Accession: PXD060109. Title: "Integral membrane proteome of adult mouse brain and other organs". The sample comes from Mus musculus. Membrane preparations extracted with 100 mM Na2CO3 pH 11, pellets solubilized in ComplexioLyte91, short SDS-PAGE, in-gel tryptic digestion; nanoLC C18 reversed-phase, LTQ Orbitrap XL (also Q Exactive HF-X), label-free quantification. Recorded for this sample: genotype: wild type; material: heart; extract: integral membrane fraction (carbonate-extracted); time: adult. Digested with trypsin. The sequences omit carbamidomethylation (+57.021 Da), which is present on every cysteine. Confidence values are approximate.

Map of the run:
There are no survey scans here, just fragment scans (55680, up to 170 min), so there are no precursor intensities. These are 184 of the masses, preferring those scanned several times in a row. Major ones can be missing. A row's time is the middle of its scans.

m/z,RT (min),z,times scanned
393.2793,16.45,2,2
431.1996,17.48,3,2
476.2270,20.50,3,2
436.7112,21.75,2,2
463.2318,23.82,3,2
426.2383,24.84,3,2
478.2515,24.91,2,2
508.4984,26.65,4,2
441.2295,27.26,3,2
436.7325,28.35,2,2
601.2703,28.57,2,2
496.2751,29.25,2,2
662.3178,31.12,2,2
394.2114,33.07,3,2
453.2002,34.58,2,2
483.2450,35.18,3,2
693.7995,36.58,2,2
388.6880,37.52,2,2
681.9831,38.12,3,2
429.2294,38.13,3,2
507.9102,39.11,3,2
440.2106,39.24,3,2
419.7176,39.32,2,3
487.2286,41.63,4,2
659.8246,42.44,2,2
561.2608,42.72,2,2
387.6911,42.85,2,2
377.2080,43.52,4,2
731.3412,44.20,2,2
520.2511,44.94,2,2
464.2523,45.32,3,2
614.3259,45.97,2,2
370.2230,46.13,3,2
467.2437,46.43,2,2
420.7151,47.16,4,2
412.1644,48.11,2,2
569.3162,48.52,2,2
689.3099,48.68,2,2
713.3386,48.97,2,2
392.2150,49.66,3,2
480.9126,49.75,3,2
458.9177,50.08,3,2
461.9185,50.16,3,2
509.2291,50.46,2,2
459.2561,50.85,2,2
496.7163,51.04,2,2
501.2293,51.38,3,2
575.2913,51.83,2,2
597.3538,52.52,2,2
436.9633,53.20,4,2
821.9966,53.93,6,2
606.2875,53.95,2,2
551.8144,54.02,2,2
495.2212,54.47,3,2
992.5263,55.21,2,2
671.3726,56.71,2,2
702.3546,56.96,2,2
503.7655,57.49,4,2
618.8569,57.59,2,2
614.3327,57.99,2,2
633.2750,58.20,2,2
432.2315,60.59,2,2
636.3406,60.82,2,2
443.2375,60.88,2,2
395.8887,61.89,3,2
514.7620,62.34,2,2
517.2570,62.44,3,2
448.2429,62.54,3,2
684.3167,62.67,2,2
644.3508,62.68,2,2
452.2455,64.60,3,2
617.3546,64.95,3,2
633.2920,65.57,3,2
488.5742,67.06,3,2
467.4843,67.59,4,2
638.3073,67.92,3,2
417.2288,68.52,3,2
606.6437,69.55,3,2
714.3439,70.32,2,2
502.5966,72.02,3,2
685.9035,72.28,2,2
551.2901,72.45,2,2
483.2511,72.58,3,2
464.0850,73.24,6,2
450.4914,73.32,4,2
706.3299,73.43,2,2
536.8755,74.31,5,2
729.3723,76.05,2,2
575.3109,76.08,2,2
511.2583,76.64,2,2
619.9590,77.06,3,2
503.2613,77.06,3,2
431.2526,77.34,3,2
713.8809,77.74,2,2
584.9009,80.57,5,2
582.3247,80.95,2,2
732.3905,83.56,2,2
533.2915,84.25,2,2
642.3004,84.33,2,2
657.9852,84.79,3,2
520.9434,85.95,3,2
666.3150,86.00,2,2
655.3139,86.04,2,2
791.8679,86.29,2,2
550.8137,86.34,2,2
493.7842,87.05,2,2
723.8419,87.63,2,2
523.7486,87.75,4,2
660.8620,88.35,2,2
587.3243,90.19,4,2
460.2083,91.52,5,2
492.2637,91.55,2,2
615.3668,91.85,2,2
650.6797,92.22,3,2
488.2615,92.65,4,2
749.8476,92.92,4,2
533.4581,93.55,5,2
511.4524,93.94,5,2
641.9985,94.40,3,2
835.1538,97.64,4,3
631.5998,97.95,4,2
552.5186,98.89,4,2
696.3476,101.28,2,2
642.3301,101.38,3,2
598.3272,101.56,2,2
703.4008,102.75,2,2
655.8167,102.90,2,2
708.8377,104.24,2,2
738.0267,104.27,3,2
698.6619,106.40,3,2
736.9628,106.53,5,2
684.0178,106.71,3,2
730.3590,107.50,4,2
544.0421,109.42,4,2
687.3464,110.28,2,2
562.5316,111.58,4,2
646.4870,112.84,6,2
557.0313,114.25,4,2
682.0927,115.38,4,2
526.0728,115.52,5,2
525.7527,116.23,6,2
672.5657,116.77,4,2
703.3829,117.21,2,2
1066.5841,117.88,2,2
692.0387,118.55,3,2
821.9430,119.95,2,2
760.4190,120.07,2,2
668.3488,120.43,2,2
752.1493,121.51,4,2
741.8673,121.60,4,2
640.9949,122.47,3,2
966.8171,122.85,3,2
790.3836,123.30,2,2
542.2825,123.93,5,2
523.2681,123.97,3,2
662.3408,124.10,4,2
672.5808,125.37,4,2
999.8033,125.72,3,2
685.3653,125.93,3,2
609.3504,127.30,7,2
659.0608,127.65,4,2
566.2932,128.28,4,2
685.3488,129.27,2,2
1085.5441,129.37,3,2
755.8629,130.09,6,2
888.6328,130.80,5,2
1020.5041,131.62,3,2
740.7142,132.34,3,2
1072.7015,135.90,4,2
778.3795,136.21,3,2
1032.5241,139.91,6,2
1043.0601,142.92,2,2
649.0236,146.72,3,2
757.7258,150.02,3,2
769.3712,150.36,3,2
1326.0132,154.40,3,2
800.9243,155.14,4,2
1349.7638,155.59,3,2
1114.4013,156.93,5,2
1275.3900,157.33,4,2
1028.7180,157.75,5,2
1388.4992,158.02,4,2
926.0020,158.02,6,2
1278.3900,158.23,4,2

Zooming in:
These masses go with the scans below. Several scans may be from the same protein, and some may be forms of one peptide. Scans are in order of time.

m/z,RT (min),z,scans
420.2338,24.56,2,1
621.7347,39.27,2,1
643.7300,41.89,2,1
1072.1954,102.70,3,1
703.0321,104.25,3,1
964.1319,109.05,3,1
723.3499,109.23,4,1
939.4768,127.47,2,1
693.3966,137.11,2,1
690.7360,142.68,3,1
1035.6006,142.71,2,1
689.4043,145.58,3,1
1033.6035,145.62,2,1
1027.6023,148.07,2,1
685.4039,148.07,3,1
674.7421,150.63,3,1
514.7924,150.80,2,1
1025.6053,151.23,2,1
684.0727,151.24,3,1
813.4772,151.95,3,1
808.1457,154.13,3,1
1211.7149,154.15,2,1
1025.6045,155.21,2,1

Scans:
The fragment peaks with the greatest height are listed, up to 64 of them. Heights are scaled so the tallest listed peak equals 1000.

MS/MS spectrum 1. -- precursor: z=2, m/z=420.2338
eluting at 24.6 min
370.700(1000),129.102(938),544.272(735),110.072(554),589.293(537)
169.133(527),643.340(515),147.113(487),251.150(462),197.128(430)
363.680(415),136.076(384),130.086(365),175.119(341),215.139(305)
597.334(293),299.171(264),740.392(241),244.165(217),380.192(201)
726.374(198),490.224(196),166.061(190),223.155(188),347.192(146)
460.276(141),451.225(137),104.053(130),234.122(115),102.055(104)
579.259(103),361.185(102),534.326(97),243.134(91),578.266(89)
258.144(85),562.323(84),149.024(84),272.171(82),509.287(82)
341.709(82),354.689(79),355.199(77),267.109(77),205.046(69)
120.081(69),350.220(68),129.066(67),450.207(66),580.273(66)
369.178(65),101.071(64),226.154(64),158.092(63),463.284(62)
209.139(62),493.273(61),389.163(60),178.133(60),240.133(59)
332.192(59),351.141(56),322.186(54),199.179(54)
Potential peptides: unidentified

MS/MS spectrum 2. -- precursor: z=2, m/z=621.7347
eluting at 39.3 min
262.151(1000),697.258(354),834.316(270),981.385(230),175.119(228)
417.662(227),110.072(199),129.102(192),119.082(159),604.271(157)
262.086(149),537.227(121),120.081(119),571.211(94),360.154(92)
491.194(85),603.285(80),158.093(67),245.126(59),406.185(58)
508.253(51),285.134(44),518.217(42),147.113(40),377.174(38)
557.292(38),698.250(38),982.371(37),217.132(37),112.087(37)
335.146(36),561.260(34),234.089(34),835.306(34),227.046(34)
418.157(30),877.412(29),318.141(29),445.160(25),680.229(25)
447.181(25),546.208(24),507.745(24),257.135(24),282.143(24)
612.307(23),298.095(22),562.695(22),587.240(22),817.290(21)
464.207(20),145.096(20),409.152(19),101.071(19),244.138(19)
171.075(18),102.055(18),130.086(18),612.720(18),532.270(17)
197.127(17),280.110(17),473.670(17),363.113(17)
Potential peptides:
1. TCFHCMACR (0.99)
Marked peaks: [(110.072, "imm. H"), (112.087, "imm. R-NH3"), (120.081, "imm. F"), (158.093, "y1-NH3"), (175.119, "y1"), (234.089, "a2"), (262.086, "b2"), (285.134, "internal FH"), (298.095, "internal HC"), (335.146, "y2"), (363.113, "internal CMA"), (406.185, "y3"), (409.152, "b3"), (417.662, "y6++"), (491.194, "y7++"), (518.217, "a4"), (537.227, "y4"), (546.208, "b4"), (562.695, "y8-NH3++"), (571.211, "y8++"), (680.229, "y5-NH3"), (697.258, "y5"), (817.290, "y6-NH3"), (834.316, "y6"), (981.385, "y7")]

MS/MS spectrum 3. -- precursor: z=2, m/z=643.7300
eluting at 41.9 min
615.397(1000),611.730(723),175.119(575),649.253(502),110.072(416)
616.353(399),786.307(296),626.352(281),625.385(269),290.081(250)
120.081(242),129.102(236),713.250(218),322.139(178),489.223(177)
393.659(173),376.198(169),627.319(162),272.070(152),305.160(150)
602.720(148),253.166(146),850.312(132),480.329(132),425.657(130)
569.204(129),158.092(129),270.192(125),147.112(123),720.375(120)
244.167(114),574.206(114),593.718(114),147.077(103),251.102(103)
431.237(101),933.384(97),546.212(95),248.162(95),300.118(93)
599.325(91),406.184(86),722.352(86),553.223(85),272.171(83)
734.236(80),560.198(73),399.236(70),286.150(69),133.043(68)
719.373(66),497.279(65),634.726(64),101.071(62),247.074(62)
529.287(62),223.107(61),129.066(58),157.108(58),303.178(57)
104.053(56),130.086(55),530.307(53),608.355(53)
Potential peptides:
1. [Formyl]-TCFHCM[Oxidation]ACR (0.85)
Marked peaks: [(104.053, "imm. M"), (110.072, "imm. H"), (120.081, "imm. F"), (133.043, "imm. C(cam)"), (157.108, "y1-H2O"), (158.092, "y1-NH3"), (175.119, "y1"), (272.070, "b2-H2O"), (290.081, "b2"), (393.659, "y6-CH4SO++"), (406.184, "y3"), (425.657, "y6++"), (489.223, "y4-CH4SO"), (546.212, "a4"), (553.223, "y4"), (574.206, "b4"), (611.730, "precursor-CH4SO++"), (634.726, "precursor-H2O++"), (649.253, "y5-CH4SO"), (713.250, "y5"), (734.236, "b5"), (786.307, "y6-CH4SO"), (850.312, "y6"), (933.384, "y7-CH4SO")]

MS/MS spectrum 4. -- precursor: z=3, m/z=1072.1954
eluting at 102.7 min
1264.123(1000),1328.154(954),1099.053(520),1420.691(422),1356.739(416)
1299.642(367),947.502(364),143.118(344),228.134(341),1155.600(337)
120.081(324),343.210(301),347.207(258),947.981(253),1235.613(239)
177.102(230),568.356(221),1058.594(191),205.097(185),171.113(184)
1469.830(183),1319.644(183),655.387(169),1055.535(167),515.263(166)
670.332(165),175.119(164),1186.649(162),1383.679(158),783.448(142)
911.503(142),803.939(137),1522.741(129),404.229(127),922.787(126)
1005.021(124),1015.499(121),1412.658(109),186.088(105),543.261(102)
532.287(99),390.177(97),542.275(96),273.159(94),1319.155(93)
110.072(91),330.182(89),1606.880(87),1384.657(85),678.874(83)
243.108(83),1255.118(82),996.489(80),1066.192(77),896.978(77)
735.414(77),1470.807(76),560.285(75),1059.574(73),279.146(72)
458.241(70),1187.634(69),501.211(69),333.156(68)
Potential peptides:
1. GIGFGQGAGCLSTDTGEHLGLQFQQSPKPAR (0.99)
Marked peaks: [(110.072, "imm. H"), (120.081, "imm. F"), (143.118, "a2"), (171.113, "b2"), (175.119, "y1"), (177.102, "internal GF-CO"), (186.088, "internal GQ"), (205.097, "internal GF"), (228.134, "b3"), (243.108, "internal GQG"), (333.156, "internal FGQ"), (343.210, "y3"), (390.177, "internal GFGQ"), (532.287, "a6"), (542.275, "b6-H2O"), (543.261, "b6-NH3"), (560.285, "b6"), (568.356, "y5"), (655.387, "y6"), (670.332, "b8-H2O"), (678.874, "y12++"), (735.414, "y13++"), (783.448, "y7"), (803.939, "y14++"), (896.978, "y16++"), (911.503, "y8"), (947.502, "y17++"), (996.489, "y28+++"), (1005.021, "y18++"), (1015.499, "y29+++"), (1055.535, "y19++"), (1066.192, "precursor-H2O+++"), (1099.053, "y20++"), (1155.600, "y21++"), (1235.613, "y22++"), (1255.118, "y23-H2O++"), (1264.123, "y23++"), (1299.642, "y24++"), (1319.155, "y25-H2O++"), (1319.644, "y25-NH3++"), (1328.154, "y25++"), (1356.739, "y12"), (1383.679, "y26-NH3++"), (1420.691, "y27++"), (1469.830, "y13"), (1522.741, "y29++"), (1606.880, "y14")]

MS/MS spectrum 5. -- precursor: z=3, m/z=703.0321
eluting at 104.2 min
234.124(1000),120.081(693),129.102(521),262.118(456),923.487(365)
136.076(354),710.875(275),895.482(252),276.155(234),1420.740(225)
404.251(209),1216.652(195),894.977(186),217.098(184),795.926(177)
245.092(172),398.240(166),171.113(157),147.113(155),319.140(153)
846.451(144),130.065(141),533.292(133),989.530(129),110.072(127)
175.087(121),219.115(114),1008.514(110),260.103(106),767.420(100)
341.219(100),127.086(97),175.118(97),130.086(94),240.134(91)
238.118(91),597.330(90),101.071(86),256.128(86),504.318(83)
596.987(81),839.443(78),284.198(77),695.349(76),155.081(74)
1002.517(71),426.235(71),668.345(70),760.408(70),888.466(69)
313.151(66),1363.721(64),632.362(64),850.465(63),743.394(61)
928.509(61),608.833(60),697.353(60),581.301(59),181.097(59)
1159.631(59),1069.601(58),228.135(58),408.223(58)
Potential peptides:
1. NFGPTGIGFGGLTQQVEKKE (0.99)
Marked peaks: [(101.071, "imm. Q"), (120.081, "imm. F"), (127.086, "internal GP-CO"), (155.081, "internal GP"), (171.113, "internal GI"), (228.135, "internal QV"), (234.124, "a2"), (238.118, "internal GPT-H2O"), (245.092, "b2-NH3"), (256.128, "internal GPT"), (262.118, "b2"), (276.155, "y2"), (313.151, "internal GPTG"), (319.140, "b3"), (404.251, "y3"), (426.235, "internal PTGIG"), (533.292, "y4"), (596.987, "y17+++"), (608.833, "y11++"), (632.362, "y5"), (697.353, "precursor-NH3+++"), (710.875, "y13++"), (743.394, "y6-NH3"), (767.420, "y14++"), (795.926, "y15++"), (846.451, "y16++"), (894.977, "y17++"), (895.482, "y17++ isotope"), (923.487, "y18++"), (989.530, "y8"), (1159.631, "y10"), (1216.652, "y11"), (1363.721, "y12"), (1420.740, "y13")]

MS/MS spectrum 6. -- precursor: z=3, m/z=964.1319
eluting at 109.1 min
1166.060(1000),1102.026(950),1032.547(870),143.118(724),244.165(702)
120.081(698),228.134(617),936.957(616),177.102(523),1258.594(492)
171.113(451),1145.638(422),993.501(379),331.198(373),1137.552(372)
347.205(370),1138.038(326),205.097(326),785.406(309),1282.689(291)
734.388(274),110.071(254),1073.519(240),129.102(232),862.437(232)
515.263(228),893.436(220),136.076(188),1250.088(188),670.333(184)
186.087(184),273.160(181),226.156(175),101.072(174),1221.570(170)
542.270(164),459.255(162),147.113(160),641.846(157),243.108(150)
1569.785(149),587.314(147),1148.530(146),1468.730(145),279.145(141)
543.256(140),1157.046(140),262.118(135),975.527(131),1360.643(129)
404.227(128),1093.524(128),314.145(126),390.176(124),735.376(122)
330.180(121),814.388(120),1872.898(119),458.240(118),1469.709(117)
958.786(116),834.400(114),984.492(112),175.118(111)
Relative to scan 4, this peptide measures about 324.19 Da lighter. Recurring here: scan 4's b2 and b3. Shifted by that mass: scan 4's y5 to 244.165 (y2 here), y6 to 331.198 (y3 here), y7 to 459.255 (y4 here), y8 to 587.314 (y5 here), y12 to 1032.547 (y9 here).
Potential peptides:
1. GIGFGQGAGCLSTDTGEHLGLQFQQSPK (0.99)
Marked peaks: [(101.072, "imm. Q"), (110.071, "imm. H"), (120.081, "imm. F"), (129.102, "y1-H2O"), (143.118, "a2"), (147.113, "y1"), (171.113, "b2"), (177.102, "internal GF-CO"), (186.087, "internal GQ"), (205.097, "internal GF"), (226.156, "y2-H2O"), (228.134, "b3"), (243.108, "internal GQG"), (244.165, "y2"), (262.118, "internal GFG"), (314.145, "internal GQGA"), (331.198, "y3"), (390.176, "internal GFGQ"), (459.255, "y4"), (542.270, "b6-H2O"), (543.256, "b6-NH3"), (587.314, "y5"), (641.846, "y11++"), (670.333, "b8-H2O"), (734.388, "y6"), (785.406, "y14++"), (834.400, "y15-NH3++"), (862.437, "y7"), (893.436, "y16++"), (936.957, "y17++"), (975.527, "y8"), (984.492, "y18-H2O++"), (993.501, "y18++"), (1032.547, "y9"), (1073.519, "y19++"), (1093.524, "y20-NH3++"), (1102.026, "y20++"), (1137.552, "y21++"), (1145.638, "y10"), (1157.046, "y22-H2O++"), (1166.060, "y22++"), (1221.570, "y23-NH3++"), (1250.088, "y24-NH3++"), (1258.594, "y24++"), (1282.689, "y11"), (1360.643, "y26++"), (1569.785, "y14"), (1872.898, "y17")]

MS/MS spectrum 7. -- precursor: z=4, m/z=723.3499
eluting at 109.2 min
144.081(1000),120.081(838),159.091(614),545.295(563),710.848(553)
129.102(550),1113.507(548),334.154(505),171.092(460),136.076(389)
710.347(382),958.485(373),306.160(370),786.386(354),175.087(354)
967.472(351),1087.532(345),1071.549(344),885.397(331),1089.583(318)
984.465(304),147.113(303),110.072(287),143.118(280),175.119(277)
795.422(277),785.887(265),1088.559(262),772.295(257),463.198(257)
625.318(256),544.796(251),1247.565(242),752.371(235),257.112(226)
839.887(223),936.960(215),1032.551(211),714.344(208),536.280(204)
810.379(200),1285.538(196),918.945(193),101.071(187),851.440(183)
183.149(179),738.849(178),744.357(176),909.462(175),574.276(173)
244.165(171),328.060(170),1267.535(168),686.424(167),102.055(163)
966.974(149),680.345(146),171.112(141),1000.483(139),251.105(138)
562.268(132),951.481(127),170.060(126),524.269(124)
The same neutral mass as scan 6, in a different charge state and at about the same time. Recurring here: scan 6's b2, y1, y2, y9 and y17++.
Potential peptides:
1. GIGFGQGAGCLSTDTGEHLGLQFQQSPK (0.60)
Marked peaks: [(101.071, "imm. Q"), (102.055, "imm. E"), (110.072, "imm. H"), (120.081, "imm. F"), (129.102, "y1-H2O"), (143.118, "a2"), (147.113, "y1"), (171.112, "b2"), (244.165, "y2"), (936.960, "y17++"), (1032.551, "y9")]

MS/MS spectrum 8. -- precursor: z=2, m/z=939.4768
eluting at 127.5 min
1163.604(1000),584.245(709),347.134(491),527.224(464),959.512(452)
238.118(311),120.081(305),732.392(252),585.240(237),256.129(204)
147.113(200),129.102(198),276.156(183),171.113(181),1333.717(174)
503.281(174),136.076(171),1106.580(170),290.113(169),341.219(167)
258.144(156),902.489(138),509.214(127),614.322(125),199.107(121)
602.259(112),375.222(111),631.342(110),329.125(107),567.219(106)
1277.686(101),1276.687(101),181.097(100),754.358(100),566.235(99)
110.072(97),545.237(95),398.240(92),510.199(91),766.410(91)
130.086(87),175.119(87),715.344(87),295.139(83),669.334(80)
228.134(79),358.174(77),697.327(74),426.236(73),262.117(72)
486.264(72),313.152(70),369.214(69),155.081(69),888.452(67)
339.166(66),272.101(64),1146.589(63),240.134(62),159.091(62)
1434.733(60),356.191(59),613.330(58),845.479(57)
Potential peptides:
1. [Formyl]-NFGPTGIGFGGLTQQVEK (0.85)
Marked peaks: [(120.081, "imm. F"), (129.102, "y1-H2O"), (130.086, "y1-NH3"), (147.113, "y1"), (155.081, "internal GP"), (171.113, "internal GI"), (181.097, "internal PT-H2O"), (199.107, "internal PT"), (228.134, "internal QV"), (238.118, "internal GPT-H2O"), (256.129, "internal GPT"), (258.144, "y2-H2O"), (262.117, "a2"), (272.101, "b2-H2O"), (276.156, "y2"), (290.113, "b2"), (313.152, "internal GPTG"), (329.125, "b3-H2O"), (347.134, "b3"), (356.191, "internal QQV"), (358.174, "internal TQQ"), (369.214, "internal PTGI"), (375.222, "y3"), (426.236, "internal PTGIG"), (486.264, "y4-NH3"), (503.281, "y4"), (527.224, "b5-H2O"), (545.237, "b5"), (584.245, "b6-H2O"), (585.240, "b6-NH3"), (602.259, "b6"), (613.330, "y5-H2O"), (614.322, "y5-NH3"), (631.342, "y5"), (697.327, "b7-H2O"), (715.344, "b7"), (732.392, "y6"), (754.358, "b8-H2O"), (766.410, "y15++"), (845.479, "y7"), (902.489, "y8"), (959.512, "y9"), (1106.580, "y10"), (1146.589, "y11-NH3"), (1163.604, "y11"), (1276.687, "y12"), (1277.686, "y12 isotope"), (1333.717, "y13"), (1434.733, "y14")]

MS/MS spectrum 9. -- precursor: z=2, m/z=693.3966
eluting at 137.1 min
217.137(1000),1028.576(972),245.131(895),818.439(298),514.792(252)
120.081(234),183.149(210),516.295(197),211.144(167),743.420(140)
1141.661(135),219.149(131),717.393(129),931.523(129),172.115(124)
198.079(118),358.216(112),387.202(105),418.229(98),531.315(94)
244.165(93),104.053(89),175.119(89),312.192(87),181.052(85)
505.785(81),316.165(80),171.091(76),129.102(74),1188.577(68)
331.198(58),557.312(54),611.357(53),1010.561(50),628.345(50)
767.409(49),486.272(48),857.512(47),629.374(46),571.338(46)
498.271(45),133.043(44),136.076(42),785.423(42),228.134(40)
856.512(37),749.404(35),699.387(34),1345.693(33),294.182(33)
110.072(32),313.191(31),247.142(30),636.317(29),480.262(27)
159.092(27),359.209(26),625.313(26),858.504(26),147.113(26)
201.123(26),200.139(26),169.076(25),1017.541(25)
Potential peptides:
1. MLLPLTWLSSPK (0.99)
Marked peaks: [(104.053, "imm. M"), (129.102, "y1-H2O"), (147.113, "y1"), (159.092, "imm. W"), (183.149, "internal LP-CO"), (201.123, "internal LS"), (211.144, "internal LP"), (217.137, "a2"), (244.165, "y2"), (245.131, "b2"), (294.182, "internal PLT-H2O"), (312.192, "internal PLT"), (331.198, "y3"), (358.216, "b3"), (387.202, "internal WLS"), (418.229, "y4"), (498.271, "internal PLTW"), (505.785, "y9-H2O++"), (514.792, "y9++"), (531.315, "y5"), (571.338, "y10++"), (611.357, "internal PLTWL"), (699.387, "y6-H2O"), (717.393, "y6"), (818.439, "y7"), (931.523, "y8"), (1010.561, "y9-H2O"), (1028.576, "y9"), (1141.661, "y10")]

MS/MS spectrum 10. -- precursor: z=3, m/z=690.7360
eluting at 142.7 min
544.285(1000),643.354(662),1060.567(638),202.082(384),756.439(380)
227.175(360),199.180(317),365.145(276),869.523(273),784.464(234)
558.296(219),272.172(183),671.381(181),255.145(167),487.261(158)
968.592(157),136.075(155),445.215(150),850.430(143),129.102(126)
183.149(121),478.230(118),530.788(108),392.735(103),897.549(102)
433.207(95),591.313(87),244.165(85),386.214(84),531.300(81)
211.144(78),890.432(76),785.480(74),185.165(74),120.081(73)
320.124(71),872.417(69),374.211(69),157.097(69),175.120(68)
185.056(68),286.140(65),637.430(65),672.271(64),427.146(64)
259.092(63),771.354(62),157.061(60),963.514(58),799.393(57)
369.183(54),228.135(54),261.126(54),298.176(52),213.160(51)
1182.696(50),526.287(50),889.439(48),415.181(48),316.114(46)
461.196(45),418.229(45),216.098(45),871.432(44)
Potential peptides:
1. IILPSLM[Oxidation]LLPLTW[Dioxidation]LSSPK (0.85)
Marked peaks: [(129.102, "y1-H2O"), (157.097, "y3-H2O++"), (199.180, "a2"), (227.175, "b2"), (244.165, "y2"), (298.176, "internal LPS"), (374.211, "internal LM[Oxidation]L"), (418.229, "y4"), (433.207, "internal LTW[Dioxidation]"), (445.215, "internal PSLM[Oxidation]"), (530.788, "y9++"), (558.296, "internal PSLM[Oxidation]L"), (637.430, "b6"), (671.381, "internal PSLM[Oxidation]LL"), (784.464, "b7"), (850.430, "y7"), (897.549, "b8"), (963.514, "y8"), (1060.567, "y9")]

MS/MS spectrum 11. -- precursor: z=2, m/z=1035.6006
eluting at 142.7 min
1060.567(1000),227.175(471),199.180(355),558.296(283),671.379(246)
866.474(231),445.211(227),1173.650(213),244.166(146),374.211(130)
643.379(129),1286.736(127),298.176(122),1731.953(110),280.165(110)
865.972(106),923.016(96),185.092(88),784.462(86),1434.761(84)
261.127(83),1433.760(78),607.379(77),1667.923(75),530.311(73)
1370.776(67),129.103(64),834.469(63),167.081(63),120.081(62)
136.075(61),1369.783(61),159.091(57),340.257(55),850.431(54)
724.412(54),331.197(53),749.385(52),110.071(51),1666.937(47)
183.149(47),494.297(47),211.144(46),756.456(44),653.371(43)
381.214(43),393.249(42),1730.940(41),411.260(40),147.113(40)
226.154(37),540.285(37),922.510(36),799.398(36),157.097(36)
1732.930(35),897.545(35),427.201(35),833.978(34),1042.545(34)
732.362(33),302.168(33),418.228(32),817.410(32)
Same neutral mass as scan 10, at another charge and at about the same time. Recurring here: that scan's b2, b7, b8, y2, y4, y7 and y9.
Potential peptides:
1. IILPSLM[Oxidation]LLPLTW[Dioxidation]LSSPK (0.85)
Marked peaks: [(129.103, "y1-H2O"), (147.113, "y1"), (157.097, "internal PS-CO"), (159.091, "imm. W"), (167.081, "internal PS-H2O"), (183.149, "internal LP-CO"), (185.092, "internal PS"), (199.180, "a2"), (211.144, "internal LP"), (226.154, "y2-H2O"), (227.175, "b2"), (244.166, "y2"), (261.127, "internal LM[Oxidation]"), (280.165, "internal LPS-H2O"), (298.176, "internal LPS"), (331.197, "y3"), (340.257, "b3"), (374.211, "internal LM[Oxidation]L"), (411.260, "internal ILPS"), (418.228, "y4"), (445.211, "internal PSLM[Oxidation]"), (558.296, "internal PSLM[Oxidation]L"), (671.379, "internal PSLM[Oxidation]LL"), (732.362, "y6-NH3"), (749.385, "y6"), (784.462, "b7"), (833.978, "y15-CH4SO++"), (850.431, "y7"), (865.972, "y15++"), (897.545, "b8"), (922.510, "y16++"), (1060.567, "y9"), (1173.650, "y10"), (1286.736, "y11"), (1433.760, "y12"), (1434.761, "y12 isotope"), (1666.937, "y15-CH4SO"), (1730.940, "y15")]

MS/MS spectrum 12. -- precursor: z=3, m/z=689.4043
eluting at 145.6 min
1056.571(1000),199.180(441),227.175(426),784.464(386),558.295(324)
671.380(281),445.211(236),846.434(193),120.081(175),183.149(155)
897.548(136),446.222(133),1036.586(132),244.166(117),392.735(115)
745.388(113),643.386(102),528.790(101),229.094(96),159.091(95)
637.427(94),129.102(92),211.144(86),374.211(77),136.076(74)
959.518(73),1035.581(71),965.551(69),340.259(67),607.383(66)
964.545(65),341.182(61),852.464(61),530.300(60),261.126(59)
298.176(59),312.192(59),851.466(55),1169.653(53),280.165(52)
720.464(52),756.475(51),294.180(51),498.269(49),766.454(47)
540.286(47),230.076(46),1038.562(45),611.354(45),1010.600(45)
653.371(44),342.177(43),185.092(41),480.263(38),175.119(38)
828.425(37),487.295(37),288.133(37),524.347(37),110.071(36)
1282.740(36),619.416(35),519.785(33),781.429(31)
Compared with scan 10, this peptide measures about 4.00 Da lighter. The peaks in common include that scan's b2, b6, b7, b8 and y2. Shifted by that mass, divided by the ion's charge: that scan's y7 to 846.434, y8 to 959.518, y9 to 1056.571, y9++ to 528.790.
Potential peptides:
1. IILPSLM[Oxidation]LLPLTWLSS[Formyl]PK (0.75)
2. IILPSLM[Oxidation]LLPLTWLS[Formyl]SPK (0.15)
These differ only in where the modification sits.
Marked peaks (top candidate): [(129.102, "y1-H2O"), (159.091, "imm. W"), (183.149, "internal LP-CO"), (185.092, "internal PS"), (199.180, "a2"), (211.144, "internal LP"), (227.175, "b2"), (244.166, "y2"), (261.126, "internal LM[Oxidation]"), (280.165, "internal LPS-H2O"), (288.133, "internal TW"), (294.180, "internal PLT-H2O"), (298.176, "internal LPS"), (312.192, "internal PLT"), (340.259, "b3"), (341.182, "y3-H2O"), (374.211, "internal LM[Oxidation]L"), (445.211, "internal PSLM[Oxidation]"), (446.222, "y4"), (480.263, "y8++"), (487.295, "internal LM[Oxidation]LL"), (498.269, "internal PLTW"), (519.785, "y9-H2O++"), (524.347, "b5"), (528.790, "y9++"), (558.295, "internal PSLM[Oxidation]L"), (611.354, "internal PLTWL"), (619.416, "b6-H2O"), (637.427, "b6"), (671.380, "internal PSLM[Oxidation]LL"), (720.464, "b7-CH4SO"), (745.388, "y6"), (766.454, "b7-H2O"), (784.464, "b7"), (828.425, "y7-H2O"), (846.434, "y7"), (897.548, "b8"), (959.518, "y8"), (1038.562, "y9-H2O"), (1056.571, "y9"), (1169.653, "y10"), (1282.740, "y11")]

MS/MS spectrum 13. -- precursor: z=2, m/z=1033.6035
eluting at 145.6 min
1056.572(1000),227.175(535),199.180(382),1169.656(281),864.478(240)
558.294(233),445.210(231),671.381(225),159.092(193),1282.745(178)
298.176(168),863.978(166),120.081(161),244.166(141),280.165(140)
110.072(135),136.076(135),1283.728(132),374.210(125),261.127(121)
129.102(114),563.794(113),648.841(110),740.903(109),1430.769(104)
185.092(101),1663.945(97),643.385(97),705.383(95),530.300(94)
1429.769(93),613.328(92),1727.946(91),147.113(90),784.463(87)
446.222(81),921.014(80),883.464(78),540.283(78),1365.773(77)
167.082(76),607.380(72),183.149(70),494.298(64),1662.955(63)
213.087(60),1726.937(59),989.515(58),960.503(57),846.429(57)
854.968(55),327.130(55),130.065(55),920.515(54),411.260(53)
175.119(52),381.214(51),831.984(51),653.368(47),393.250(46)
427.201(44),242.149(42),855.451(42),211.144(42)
Potential peptides:
1. IILPSLM[Oxidation]LLPLTWLS[Formyl]SPK (0.45)
2. IILPSLM[Oxidation]LLPLTWLSS[Formyl]PK (0.45)
These differ only in where the modification sits.
Marked peaks (top candidate): [(129.102, "y1-H2O"), (147.113, "y1"), (159.092, "imm. W"), (167.082, "internal PS-H2O"), (183.149, "internal LP-CO"), (185.092, "internal PS"), (199.180, "a2"), (211.144, "internal LP"), (227.175, "b2"), (244.166, "y2"), (261.127, "internal LM[Oxidation]"), (280.165, "internal LPS-H2O"), (298.176, "internal LPS"), (374.210, "internal LM[Oxidation]L"), (411.260, "internal ILPS"), (445.210, "internal PSLM[Oxidation]"), (446.222, "y4"), (558.294, "internal PSLM[Oxidation]L"), (671.381, "internal PSLM[Oxidation]LL"), (784.463, "b7"), (846.429, "y7"), (854.968, "y15-H2O++"), (855.451, "y15-NH3++"), (863.978, "y15++"), (864.478, "y15++ isotope"), (920.515, "y16++"), (921.014, "y16++ isotope"), (1056.572, "y9"), (1169.656, "y10"), (1282.745, "y11"), (1365.773, "y12-CH4SO"), (1429.769, "y12"), (1430.769, "y12 isotope"), (1662.955, "y15-CH4SO"), (1663.945, "y15-CH4SO isotope"), (1726.937, "y15"), (1727.946, "y15 isotope")]

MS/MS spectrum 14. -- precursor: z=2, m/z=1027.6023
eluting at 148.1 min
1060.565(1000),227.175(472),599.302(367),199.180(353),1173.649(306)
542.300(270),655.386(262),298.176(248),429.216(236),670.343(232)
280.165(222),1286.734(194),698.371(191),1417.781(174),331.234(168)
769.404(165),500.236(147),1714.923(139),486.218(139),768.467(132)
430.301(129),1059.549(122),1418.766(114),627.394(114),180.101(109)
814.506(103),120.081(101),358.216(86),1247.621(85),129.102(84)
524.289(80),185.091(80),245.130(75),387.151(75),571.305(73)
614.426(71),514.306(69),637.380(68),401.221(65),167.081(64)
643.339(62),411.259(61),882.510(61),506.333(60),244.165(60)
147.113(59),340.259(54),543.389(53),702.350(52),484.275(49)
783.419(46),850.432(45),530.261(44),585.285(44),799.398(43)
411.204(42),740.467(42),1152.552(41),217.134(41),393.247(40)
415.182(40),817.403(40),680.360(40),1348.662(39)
Against scan 10, this peptide measures about 16.00 Da lighter. Shared peaks include that scan's b2, y2, y7 and y9. Moved by the same mass: that scan's b7 to 768.467.
Potential peptides:
1. IILPSLMLLPLTW[Dioxidation]LSSPK (0.80)
Marked peaks: [(129.102, "y1-H2O"), (147.113, "y1"), (199.180, "a2"), (227.175, "b2"), (244.165, "y2"), (280.165, "internal LPS-H2O"), (298.176, "internal LPS"), (340.259, "b3"), (358.216, "internal LML"), (411.259, "internal ILPS"), (429.216, "internal PSLM"), (506.333, "b5-H2O"), (530.261, "internal PLTW[Dioxidation]"), (542.300, "internal PSLML"), (655.386, "internal PSLMLL"), (768.467, "b7"), (850.432, "y7"), (1060.565, "y9"), (1173.649, "y10"), (1286.734, "y11"), (1417.781, "y12")]

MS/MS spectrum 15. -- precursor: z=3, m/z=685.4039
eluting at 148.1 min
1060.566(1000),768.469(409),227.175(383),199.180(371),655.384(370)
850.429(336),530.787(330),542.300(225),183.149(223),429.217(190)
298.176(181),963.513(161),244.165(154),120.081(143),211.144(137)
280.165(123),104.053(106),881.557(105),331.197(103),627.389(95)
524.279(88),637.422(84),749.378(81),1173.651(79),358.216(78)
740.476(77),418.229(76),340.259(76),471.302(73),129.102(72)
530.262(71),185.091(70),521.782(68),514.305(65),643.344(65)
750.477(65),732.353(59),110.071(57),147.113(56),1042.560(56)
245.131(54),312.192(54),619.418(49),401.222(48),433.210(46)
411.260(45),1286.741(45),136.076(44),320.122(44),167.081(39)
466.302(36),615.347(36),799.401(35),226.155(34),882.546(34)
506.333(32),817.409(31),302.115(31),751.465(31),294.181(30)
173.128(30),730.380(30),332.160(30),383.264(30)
Against scan 10, the neutral mass is about 16.00 Da lighter. Shared peaks include scan 10's b2, b6, y2, y4, y7, y8, y9 and y9++. Shifted by that mass: scan 10's b7 to 768.469, b8 to 881.557.
Potential peptides:
1. IILPSLMLLPLTW[Dioxidation]LSSPK (0.90)
Marked peaks: [(104.053, "imm. M"), (129.102, "y1-H2O"), (147.113, "y1"), (167.081, "internal PS-H2O"), (183.149, "internal LP-CO"), (185.091, "internal PS"), (199.180, "a2"), (211.144, "internal LP"), (226.155, "y2-H2O"), (227.175, "b2"), (244.165, "y2"), (245.131, "internal LM"), (280.165, "internal LPS-H2O"), (294.181, "internal PLT-H2O"), (298.176, "internal LPS"), (302.115, "internal TW[Dioxidation]-H2O"), (312.192, "internal PLT"), (320.122, "internal TW[Dioxidation]"), (331.197, "y3"), (332.160, "internal W[Dioxidation]L"), (340.259, "b3"), (358.216, "internal LML"), (411.260, "internal ILPS"), (418.229, "y4"), (429.217, "internal PSLM"), (433.210, "internal LTW[Dioxidation]"), (471.302, "internal LMLL"), (506.333, "b5-H2O"), (521.782, "y9-H2O++"), (530.262, "internal PLTW[Dioxidation]"), (530.787, "y9++"), (542.300, "internal PSLML"), (619.418, "b6-H2O"), (637.422, "b6"), (643.344, "internal PLTW[Dioxidation]L"), (655.384, "internal PSLMLL"), (730.380, "internal PLTW[Dioxidation]LS"), (732.353, "y6-NH3"), (740.476, "a7"), (749.378, "y6"), (768.469, "b7"), (850.429, "y7"), (881.557, "b8"), (963.513, "y8"), (1042.560, "y9-H2O"), (1060.566, "y9"), (1173.651, "y10"), (1286.741, "y11")]

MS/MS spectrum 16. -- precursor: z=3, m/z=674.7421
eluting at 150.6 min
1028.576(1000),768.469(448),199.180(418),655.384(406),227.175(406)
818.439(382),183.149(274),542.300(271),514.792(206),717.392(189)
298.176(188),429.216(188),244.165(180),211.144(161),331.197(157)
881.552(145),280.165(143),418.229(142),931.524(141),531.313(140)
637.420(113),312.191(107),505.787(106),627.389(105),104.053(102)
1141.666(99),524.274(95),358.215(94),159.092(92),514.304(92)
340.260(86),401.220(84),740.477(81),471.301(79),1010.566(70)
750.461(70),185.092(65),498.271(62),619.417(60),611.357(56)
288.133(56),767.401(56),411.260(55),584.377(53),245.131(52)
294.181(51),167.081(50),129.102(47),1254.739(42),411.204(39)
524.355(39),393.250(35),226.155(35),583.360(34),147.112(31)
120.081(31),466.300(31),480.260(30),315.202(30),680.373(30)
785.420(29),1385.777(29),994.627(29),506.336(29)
Compared with scan 15, this peptide measures about 31.99 Da lighter. Recurring here: scan 15's b2, b3, b7, b8, y1, y2, y3 and y4. Shifted by that mass, divided by the ion's charge: that scan's y6 to 717.392, y7 to 818.439, y8 to 931.524, y9 to 1028.576, y9++ to 514.792.
Potential peptides:
1. IILPSLMLLPLTWLSSPK (0.99)
Marked peaks: [(104.053, "imm. M"), (129.102, "y1-H2O"), (147.112, "y1"), (159.092, "imm. W"), (167.081, "internal PS-H2O"), (183.149, "internal LP-CO"), (185.092, "internal PS"), (199.180, "a2"), (211.144, "internal LP"), (226.155, "y2-H2O"), (227.175, "b2"), (244.165, "y2"), (245.131, "internal LM"), (280.165, "internal LPS-H2O"), (288.133, "internal TW"), (294.181, "internal PLT-H2O"), (298.176, "internal LPS"), (312.191, "internal PLT"), (331.197, "y3"), (340.260, "b3"), (358.215, "internal LML"), (401.220, "internal LTW"), (411.260, "internal ILPS"), (418.229, "y4"), (429.216, "internal PSLM"), (471.301, "internal LMLL"), (498.271, "internal PLTW"), (505.787, "y9-H2O++"), (506.336, "b5-H2O"), (514.304, "internal LTWL"), (514.792, "y9++"), (531.313, "y5"), (542.300, "internal PSLML"), (611.357, "internal PLTWL"), (619.417, "b6-H2O"), (655.384, "internal PSLMLL"), (717.392, "y6"), (740.477, "a7"), (750.461, "b7-H2O"), (768.469, "b7"), (818.439, "y7"), (881.552, "b8"), (931.524, "y8"), (994.627, "b9"), (1010.566, "y9-H2O"), (1028.576, "y9"), (1141.666, "y10"), (1254.739, "y11"), (1385.777, "y12")]

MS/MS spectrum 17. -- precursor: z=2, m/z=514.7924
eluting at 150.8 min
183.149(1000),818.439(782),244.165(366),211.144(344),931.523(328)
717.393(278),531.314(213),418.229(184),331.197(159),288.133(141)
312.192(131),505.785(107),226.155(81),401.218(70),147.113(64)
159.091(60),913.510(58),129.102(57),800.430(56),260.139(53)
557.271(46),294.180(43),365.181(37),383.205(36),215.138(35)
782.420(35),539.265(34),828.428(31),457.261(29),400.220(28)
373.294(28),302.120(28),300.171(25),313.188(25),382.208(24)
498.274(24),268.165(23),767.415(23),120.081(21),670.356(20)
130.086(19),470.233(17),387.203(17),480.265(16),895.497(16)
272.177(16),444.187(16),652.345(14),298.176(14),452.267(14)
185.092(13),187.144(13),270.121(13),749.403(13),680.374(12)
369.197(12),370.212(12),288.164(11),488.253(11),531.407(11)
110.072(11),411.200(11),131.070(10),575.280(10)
Against scan 9, the neutral mass is about 357.21 Da lighter. Shared peaks include scan 9's y1, y2, y3, y4, y5, y6, y7 and y8.
Potential peptides:
1. PLTWLSSPK (0.99)
Marked peaks: [(129.102, "y1-H2O"), (130.086, "y1-NH3"), (147.113, "y1"), (159.091, "imm. W"), (183.149, "a2"), (185.092, "internal SP"), (187.144, "internal LT-CO"), (211.144, "b2"), (215.138, "internal LT"), (226.155, "y2-H2O"), (244.165, "y2"), (260.139, "internal TW-CO"), (270.121, "internal TW-H2O"), (272.177, "internal WL-CO"), (288.133, "internal TW"), (294.180, "b3-H2O"), (300.171, "internal WL"), (312.192, "b3"), (313.188, "y3-H2O"), (331.197, "y3"), (383.205, "internal LTW-H2O"), (387.203, "internal WLS"), (400.220, "y4-H2O"), (401.218, "internal LTW"), (418.229, "y4"), (457.261, "y8-H2O++"), (480.265, "b4-H2O"), (488.253, "internal TWLS"), (498.274, "b4"), (505.785, "precursor-H2O++"), (531.314, "y5"), (680.374, "b6-H2O"), (717.393, "y6"), (767.415, "b7-H2O"), (800.430, "y7-H2O"), (818.439, "y7"), (913.510, "y8-H2O"), (931.523, "y8")]

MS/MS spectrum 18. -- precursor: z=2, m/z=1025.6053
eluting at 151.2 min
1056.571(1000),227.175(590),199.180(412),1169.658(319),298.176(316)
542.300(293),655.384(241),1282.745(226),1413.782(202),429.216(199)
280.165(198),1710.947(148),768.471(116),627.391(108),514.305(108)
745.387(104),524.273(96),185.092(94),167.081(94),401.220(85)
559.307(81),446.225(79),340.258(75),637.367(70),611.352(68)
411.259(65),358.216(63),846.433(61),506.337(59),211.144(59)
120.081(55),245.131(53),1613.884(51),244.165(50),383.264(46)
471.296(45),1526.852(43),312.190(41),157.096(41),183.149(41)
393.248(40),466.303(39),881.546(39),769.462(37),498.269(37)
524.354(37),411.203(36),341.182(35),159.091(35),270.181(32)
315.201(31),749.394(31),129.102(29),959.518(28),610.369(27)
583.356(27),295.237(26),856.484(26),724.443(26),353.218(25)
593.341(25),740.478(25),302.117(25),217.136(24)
Compared with scan 16, this peptide measures about 27.99 Da heavier. Recurring here: that scan's b2, b3, b7, b8 and y2. Shifted by that mass: that scan's y4 to 446.225, y5 to 559.307, y6 to 745.387, y7 to 846.433, y8 to 959.518.
Potential peptides:
1. IILPSLMLLPLTWLSS[Formyl]PK (0.75)
2. IILPSLMLLPLTWLS[Formyl]SPK (0.15)
These differ only in where the modification sits.
Marked peaks (top candidate): [(129.102, "y1-H2O"), (157.096, "internal PS-CO"), (159.091, "imm. W"), (167.081, "internal PS-H2O"), (183.149, "internal LP-CO"), (185.092, "internal PS"), (199.180, "a2"), (211.144, "internal LP"), (217.136, "internal LM-CO"), (227.175, "b2"), (244.165, "y2"), (245.131, "internal LM"), (280.165, "internal LPS-H2O"), (298.176, "internal LPS"), (312.190, "internal PLT"), (340.258, "b3"), (341.182, "y3-H2O"), (358.216, "internal LML"), (401.220, "internal LTW"), (411.259, "internal ILPS"), (429.216, "internal PSLM"), (446.225, "y4"), (471.296, "internal LMLL"), (498.269, "internal PLTW"), (506.337, "b5-H2O"), (514.305, "internal LTWL"), (542.300, "internal PSLML"), (559.307, "y5"), (611.352, "internal PLTWL"), (655.384, "internal PSLMLL"), (740.478, "a7"), (745.387, "y6"), (768.471, "b7"), (846.433, "y7"), (881.546, "b8"), (959.518, "y8"), (1056.571, "y9"), (1169.658, "y10"), (1282.745, "y11"), (1413.782, "y12"), (1526.852, "y13"), (1613.884, "y14"), (1710.947, "y15")]

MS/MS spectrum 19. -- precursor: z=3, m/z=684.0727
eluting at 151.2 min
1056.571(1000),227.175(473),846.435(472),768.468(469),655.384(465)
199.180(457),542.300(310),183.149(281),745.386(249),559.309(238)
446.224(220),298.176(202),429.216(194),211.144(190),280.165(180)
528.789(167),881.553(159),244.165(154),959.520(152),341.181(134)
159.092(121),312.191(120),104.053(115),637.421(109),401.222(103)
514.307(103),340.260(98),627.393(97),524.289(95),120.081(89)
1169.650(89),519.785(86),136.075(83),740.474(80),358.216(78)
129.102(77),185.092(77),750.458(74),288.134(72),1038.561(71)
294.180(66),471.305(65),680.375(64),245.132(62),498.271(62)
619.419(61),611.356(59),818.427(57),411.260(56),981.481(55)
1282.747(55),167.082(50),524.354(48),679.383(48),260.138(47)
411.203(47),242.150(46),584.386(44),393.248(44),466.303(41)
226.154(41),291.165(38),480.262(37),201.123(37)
Relative to scan 16, the neutral mass is about 27.99 Da heavier. The peaks in common include that scan's b2, b3, b7, b8 and y2. Shifted by that mass: scan 16's y4 to 446.224, y5 to 559.309, y6 to 745.386, y7 to 846.435, y8 to 959.520.
Potential peptides:
1. IILPSLMLLPLTWLSS[Formyl]PK (0.70)
2. IILPSLMLLPLTWLS[Formyl]SPK (0.15)
These differ only in where the modification sits.
Marked peaks (top candidate): [(104.053, "imm. M"), (129.102, "y1-H2O"), (159.092, "imm. W"), (167.082, "internal PS-H2O"), (183.149, "internal LP-CO"), (185.092, "internal PS"), (199.180, "a2"), (201.123, "internal SL"), (211.144, "internal LP"), (226.154, "y2-H2O"), (227.175, "b2"), (244.165, "y2"), (245.132, "internal LM"), (260.138, "internal TW-CO"), (280.165, "internal LPS-H2O"), (288.134, "internal TW"), (294.180, "internal PLT-H2O"), (298.176, "internal LPS"), (312.191, "internal PLT"), (340.260, "b3"), (341.181, "y3-H2O"), (358.216, "internal LML"), (411.260, "internal ILPS"), (429.216, "internal PSLM"), (446.224, "y4"), (480.262, "y8++"), (498.271, "internal PLTW"), (519.785, "y9-H2O++"), (528.789, "y9++"), (542.300, "internal PSLML"), (559.309, "y5"), (611.356, "internal PLTWL"), (619.419, "b6-H2O"), (655.384, "internal PSLMLL"), (740.474, "a7"), (745.386, "y6"), (750.458, "b7-H2O"), (768.468, "b7"), (846.435, "y7"), (881.553, "b8"), (959.520, "y8"), (1038.561, "y9-H2O"), (1056.571, "y9"), (1169.650, "y10"), (1282.747, "y11")]

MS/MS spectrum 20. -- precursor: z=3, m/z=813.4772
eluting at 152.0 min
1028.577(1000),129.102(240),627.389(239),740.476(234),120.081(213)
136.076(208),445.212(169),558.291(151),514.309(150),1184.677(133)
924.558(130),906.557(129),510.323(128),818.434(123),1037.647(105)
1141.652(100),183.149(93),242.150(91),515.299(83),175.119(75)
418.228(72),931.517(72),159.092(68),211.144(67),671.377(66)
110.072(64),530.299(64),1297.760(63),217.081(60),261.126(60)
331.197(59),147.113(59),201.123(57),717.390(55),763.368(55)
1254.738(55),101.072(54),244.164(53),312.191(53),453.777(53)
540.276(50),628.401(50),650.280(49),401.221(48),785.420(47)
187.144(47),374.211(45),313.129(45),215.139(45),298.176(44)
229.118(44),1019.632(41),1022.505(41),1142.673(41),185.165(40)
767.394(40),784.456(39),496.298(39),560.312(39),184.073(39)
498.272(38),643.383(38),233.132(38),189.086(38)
Compared with scan 11, the neutral mass is about 368.22 Da heavier. Shared peaks include scan 11's y1, y2, y3 and y4.
Potential peptides:
1. [Formyl]-MLKIILPSLM[Oxidation]LLPLTWLSSPK (0.90)
Marked peaks: [(129.102, "y1-H2O"), (147.113, "y1"), (159.092, "imm. W"), (183.149, "internal LP-CO"), (187.144, "internal LT-CO"), (201.123, "internal SL"), (211.144, "internal LP"), (215.139, "internal LT"), (233.132, "internal LM[Oxidation]-CO"), (244.164, "y2"), (261.126, "internal LM[Oxidation]"), (298.176, "internal LPS"), (312.191, "internal PLT"), (331.197, "y3"), (374.211, "internal LM[Oxidation]L"), (401.221, "b3"), (418.228, "y4"), (445.212, "internal PSLM[Oxidation]"), (453.777, "b8-H2O++"), (496.298, "b4-H2O"), (498.272, "internal PLTW"), (510.323, "b9-H2O++"), (514.309, "b4"), (558.291, "internal PSLM[Oxidation]L"), (627.389, "b5"), (671.377, "internal PSLM[Oxidation]LL"), (717.390, "y6"), (740.476, "b6"), (818.434, "y7"), (906.557, "b8-H2O"), (924.558, "b8"), (931.517, "y8"), (1019.632, "b9-H2O"), (1028.577, "y9"), (1037.647, "b9"), (1141.652, "y10"), (1184.677, "b10"), (1254.738, "y11"), (1297.760, "b11")]

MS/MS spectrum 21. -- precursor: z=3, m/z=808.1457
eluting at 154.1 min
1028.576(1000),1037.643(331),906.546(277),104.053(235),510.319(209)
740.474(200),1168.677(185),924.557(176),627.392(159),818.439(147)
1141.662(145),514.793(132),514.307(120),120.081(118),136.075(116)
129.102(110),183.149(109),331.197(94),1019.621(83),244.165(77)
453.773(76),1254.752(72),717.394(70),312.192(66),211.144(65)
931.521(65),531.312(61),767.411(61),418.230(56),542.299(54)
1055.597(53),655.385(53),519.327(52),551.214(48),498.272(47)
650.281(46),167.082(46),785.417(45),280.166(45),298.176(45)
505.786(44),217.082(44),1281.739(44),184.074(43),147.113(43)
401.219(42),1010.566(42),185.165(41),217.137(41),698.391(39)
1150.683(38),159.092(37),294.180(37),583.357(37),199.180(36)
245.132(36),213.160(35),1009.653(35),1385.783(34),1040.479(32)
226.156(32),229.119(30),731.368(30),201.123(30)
Compared with scan 20, this peptide measures about 15.99 Da lighter. Shared peaks include that scan's y3, y4, y6, y7, y8, y9, y10 and y11. Shifted by that mass: scan 20's b10 to 1168.677.
Potential peptides:
1. [Formyl]-MLKIILPSLMLLPLTWLSSPK (0.85)
Marked peaks: [(104.053, "imm. M"), (129.102, "y1-H2O"), (147.113, "y1"), (159.092, "imm. W"), (183.149, "internal LP-CO"), (201.123, "internal SL"), (211.144, "internal LP"), (226.156, "y2-H2O"), (244.165, "y2"), (245.132, "a2"), (280.166, "internal LPS-H2O"), (294.180, "internal PLT-H2O"), (298.176, "internal LPS"), (312.192, "internal PLT"), (331.197, "y3"), (401.219, "b3"), (418.230, "y4"), (453.773, "b8-H2O++"), (498.272, "internal PLTW"), (505.786, "y9-H2O++"), (510.319, "b9-H2O++"), (514.307, "b4"), (514.793, "y9++"), (519.327, "b9++"), (531.312, "y5"), (542.299, "internal PSLML"), (627.392, "b5"), (655.385, "internal PSLMLL"), (698.391, "internal PLTWLS"), (717.394, "y6"), (740.474, "b6"), (818.439, "y7"), (906.546, "b8-H2O"), (924.557, "b8"), (931.521, "y8"), (1009.653, "a9"), (1010.566, "y9-H2O"), (1019.621, "b9-H2O"), (1028.576, "y9"), (1037.643, "b9"), (1141.662, "y10"), (1150.683, "b10-H2O"), (1168.677, "b10"), (1254.752, "y11"), (1385.783, "y12")]

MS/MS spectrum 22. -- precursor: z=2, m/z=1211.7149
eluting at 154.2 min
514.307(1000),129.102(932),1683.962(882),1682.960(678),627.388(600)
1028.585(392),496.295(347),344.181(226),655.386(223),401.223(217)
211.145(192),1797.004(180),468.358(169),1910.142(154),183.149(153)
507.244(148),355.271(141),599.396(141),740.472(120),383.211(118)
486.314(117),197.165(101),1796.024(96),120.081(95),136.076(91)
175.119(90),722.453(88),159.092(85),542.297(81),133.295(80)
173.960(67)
Potential peptides:
1. [Formyl]-MLKIILPSLMLLPLTWLSSPK (0.30)
Marked peaks: [(129.102, "y1-H2O"), (159.092, "imm. W"), (183.149, "internal LP-CO"), (211.145, "internal LP"), (355.271, "internal LKI"), (383.211, "b3-H2O"), (401.223, "b3"), (468.358, "internal LKII"), (486.314, "a4"), (496.295, "b4-H2O"), (514.307, "b4"), (599.396, "a5"), (627.388, "b5"), (655.386, "internal PSLMLL"), (722.453, "b6-H2O"), (740.472, "b6"), (1028.585, "y9"), (1682.960, "y15"), (1683.962, "y15 isotope"), (1796.024, "y16")]

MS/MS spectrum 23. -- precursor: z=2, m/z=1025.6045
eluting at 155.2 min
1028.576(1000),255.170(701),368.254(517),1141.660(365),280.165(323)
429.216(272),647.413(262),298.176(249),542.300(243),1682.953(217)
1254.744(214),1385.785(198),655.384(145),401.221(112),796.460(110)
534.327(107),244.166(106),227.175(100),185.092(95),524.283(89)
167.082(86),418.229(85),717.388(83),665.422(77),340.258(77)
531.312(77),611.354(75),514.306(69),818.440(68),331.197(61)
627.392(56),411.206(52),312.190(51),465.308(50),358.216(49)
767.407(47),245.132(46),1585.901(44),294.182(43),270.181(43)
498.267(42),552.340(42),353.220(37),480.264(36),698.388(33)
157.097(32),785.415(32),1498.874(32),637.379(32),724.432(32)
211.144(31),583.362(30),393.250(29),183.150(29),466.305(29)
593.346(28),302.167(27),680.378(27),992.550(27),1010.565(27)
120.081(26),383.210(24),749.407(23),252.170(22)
Compared with scan 16, this peptide measures about 27.99 Da heavier. The peaks in common include scan 16's y4, y5, y6, y7, y9, y10, y11 and y12. Moved by the same mass: scan 16's b2 to 255.170, b3 to 368.254, b7 to 796.460.
Potential peptides:
1. [Formyl]-IILPSLMLLPLTWLSSPK (0.90)
Marked peaks: [(157.097, "internal PS-CO"), (167.082, "internal PS-H2O"), (183.150, "internal LP-CO"), (185.092, "internal PS"), (211.144, "internal LP"), (227.175, "a2"), (244.166, "y2"), (245.132, "internal LM"), (255.170, "b2"), (280.165, "internal LPS-H2O"), (294.182, "internal PLT-H2O"), (298.176, "internal LPS"), (312.190, "internal PLT"), (331.197, "y3"), (340.258, "a3"), (358.216, "internal LML"), (368.254, "b3"), (383.210, "internal LTW-H2O"), (401.221, "internal LTW"), (418.229, "y4"), (429.216, "internal PSLM"), (465.308, "b4"), (498.267, "internal PLTW"), (531.312, "y5"), (534.327, "b5-H2O"), (542.300, "internal PSLML"), (552.340, "b5"), (611.354, "internal PLTWL"), (647.413, "b6-H2O"), (655.384, "internal PSLMLL"), (665.422, "b6"), (698.388, "internal PLTWLS"), (717.388, "y6"), (796.460, "b7"), (818.440, "y7"), (1010.565, "y9-H2O"), (1028.576, "y9"), (1141.660, "y10"), (1254.744, "y11"), (1385.785, "y12"), (1498.874, "y13"), (1585.901, "y14"), (1682.953, "y15")]

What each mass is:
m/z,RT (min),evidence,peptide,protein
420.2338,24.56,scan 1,unlabelled,-
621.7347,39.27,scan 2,TCFHCMACR,Csrp3
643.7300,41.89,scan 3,[Formyl]-TCFHCM[Oxidation]ACR,Csrp3
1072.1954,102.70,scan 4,GIGFGQGAGCLSTDTGEHLGLQFQQSPKPAR,Csrp3
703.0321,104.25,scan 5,NFGPTGIGFGGLTQQVEKKE,Csrp3
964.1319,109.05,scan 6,GIGFGQGAGCLSTDTGEHLGLQFQQSPK,Csrp3
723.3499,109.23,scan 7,GIGFGQGAGCLSTDTGEHLGLQFQQSPK (uncertain),"Csrp3, if the peptide is right"
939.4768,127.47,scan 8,[Formyl]-NFGPTGIGFGGLTQQVEK,Csrp3
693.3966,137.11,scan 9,MLLPLTWLSSPK,Mtnd4
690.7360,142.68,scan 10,IILPSLM[Oxidation]LLPLTW[Dioxidation]LSSPK,Mtnd4
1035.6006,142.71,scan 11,IILPSLM[Oxidation]LLPLTW[Dioxidation]LSSPK,Mtnd4
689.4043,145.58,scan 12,IILPSLM[Oxidation]LLPLTWLSS[Formyl]PK (site uncertain),Mtnd4
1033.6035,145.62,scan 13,IILPSLM[Oxidation]LLPLTWLS[Formyl]SPK (site uncertain),Mtnd4
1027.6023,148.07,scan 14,IILPSLMLLPLTW[Dioxidation]LSSPK (uncertain),"Mtnd4, if the peptide is right"
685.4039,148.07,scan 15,IILPSLMLLPLTW[Dioxidation]LSSPK,Mtnd4
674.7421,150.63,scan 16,IILPSLMLLPLTWLSSPK,Mtnd4
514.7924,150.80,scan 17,PLTWLSSPK,Mtnd4
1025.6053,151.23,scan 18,IILPSLMLLPLTWLSS[Formyl]PK (site uncertain),Mtnd4
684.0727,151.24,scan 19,IILPSLMLLPLTWLSS[Formyl]PK (site uncertain),Mtnd4
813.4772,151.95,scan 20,[Formyl]-MLKIILPSLM[Oxidation]LLPLTWLSSPK,Mtnd4
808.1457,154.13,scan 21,[Formyl]-MLKIILPSLMLLPLTWLSSPK,Mtnd4
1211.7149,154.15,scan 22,[Formyl]-MLKIILPSLMLLPLTWLSSPK (only a guess),"Mtnd4, if the peptide is right"
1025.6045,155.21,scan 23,[Formyl]-IILPSLMLLPLTWLSSPK,Mtnd4

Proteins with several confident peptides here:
- Scans 2, 3, 4, 5, 6 and 8: 5 peptides of Cysteine and glycine-rich protein 3 (Csrp3, P50462). These scans cover residues 33-41, 70-100 and 175-194 of its 194 residues. Scan 7 may belong here too.
- Scans 9, 10, 11, 12, 13, 15, 16, 17, 18, 19, 20, 21 and 23: 4 peptides of NADH-ubiquinone oxidoreductase chain 4 (Mtnd4, P03911). These scans cover residues 1-21 of its 459 residues. Scans 14 and 22 may belong here too.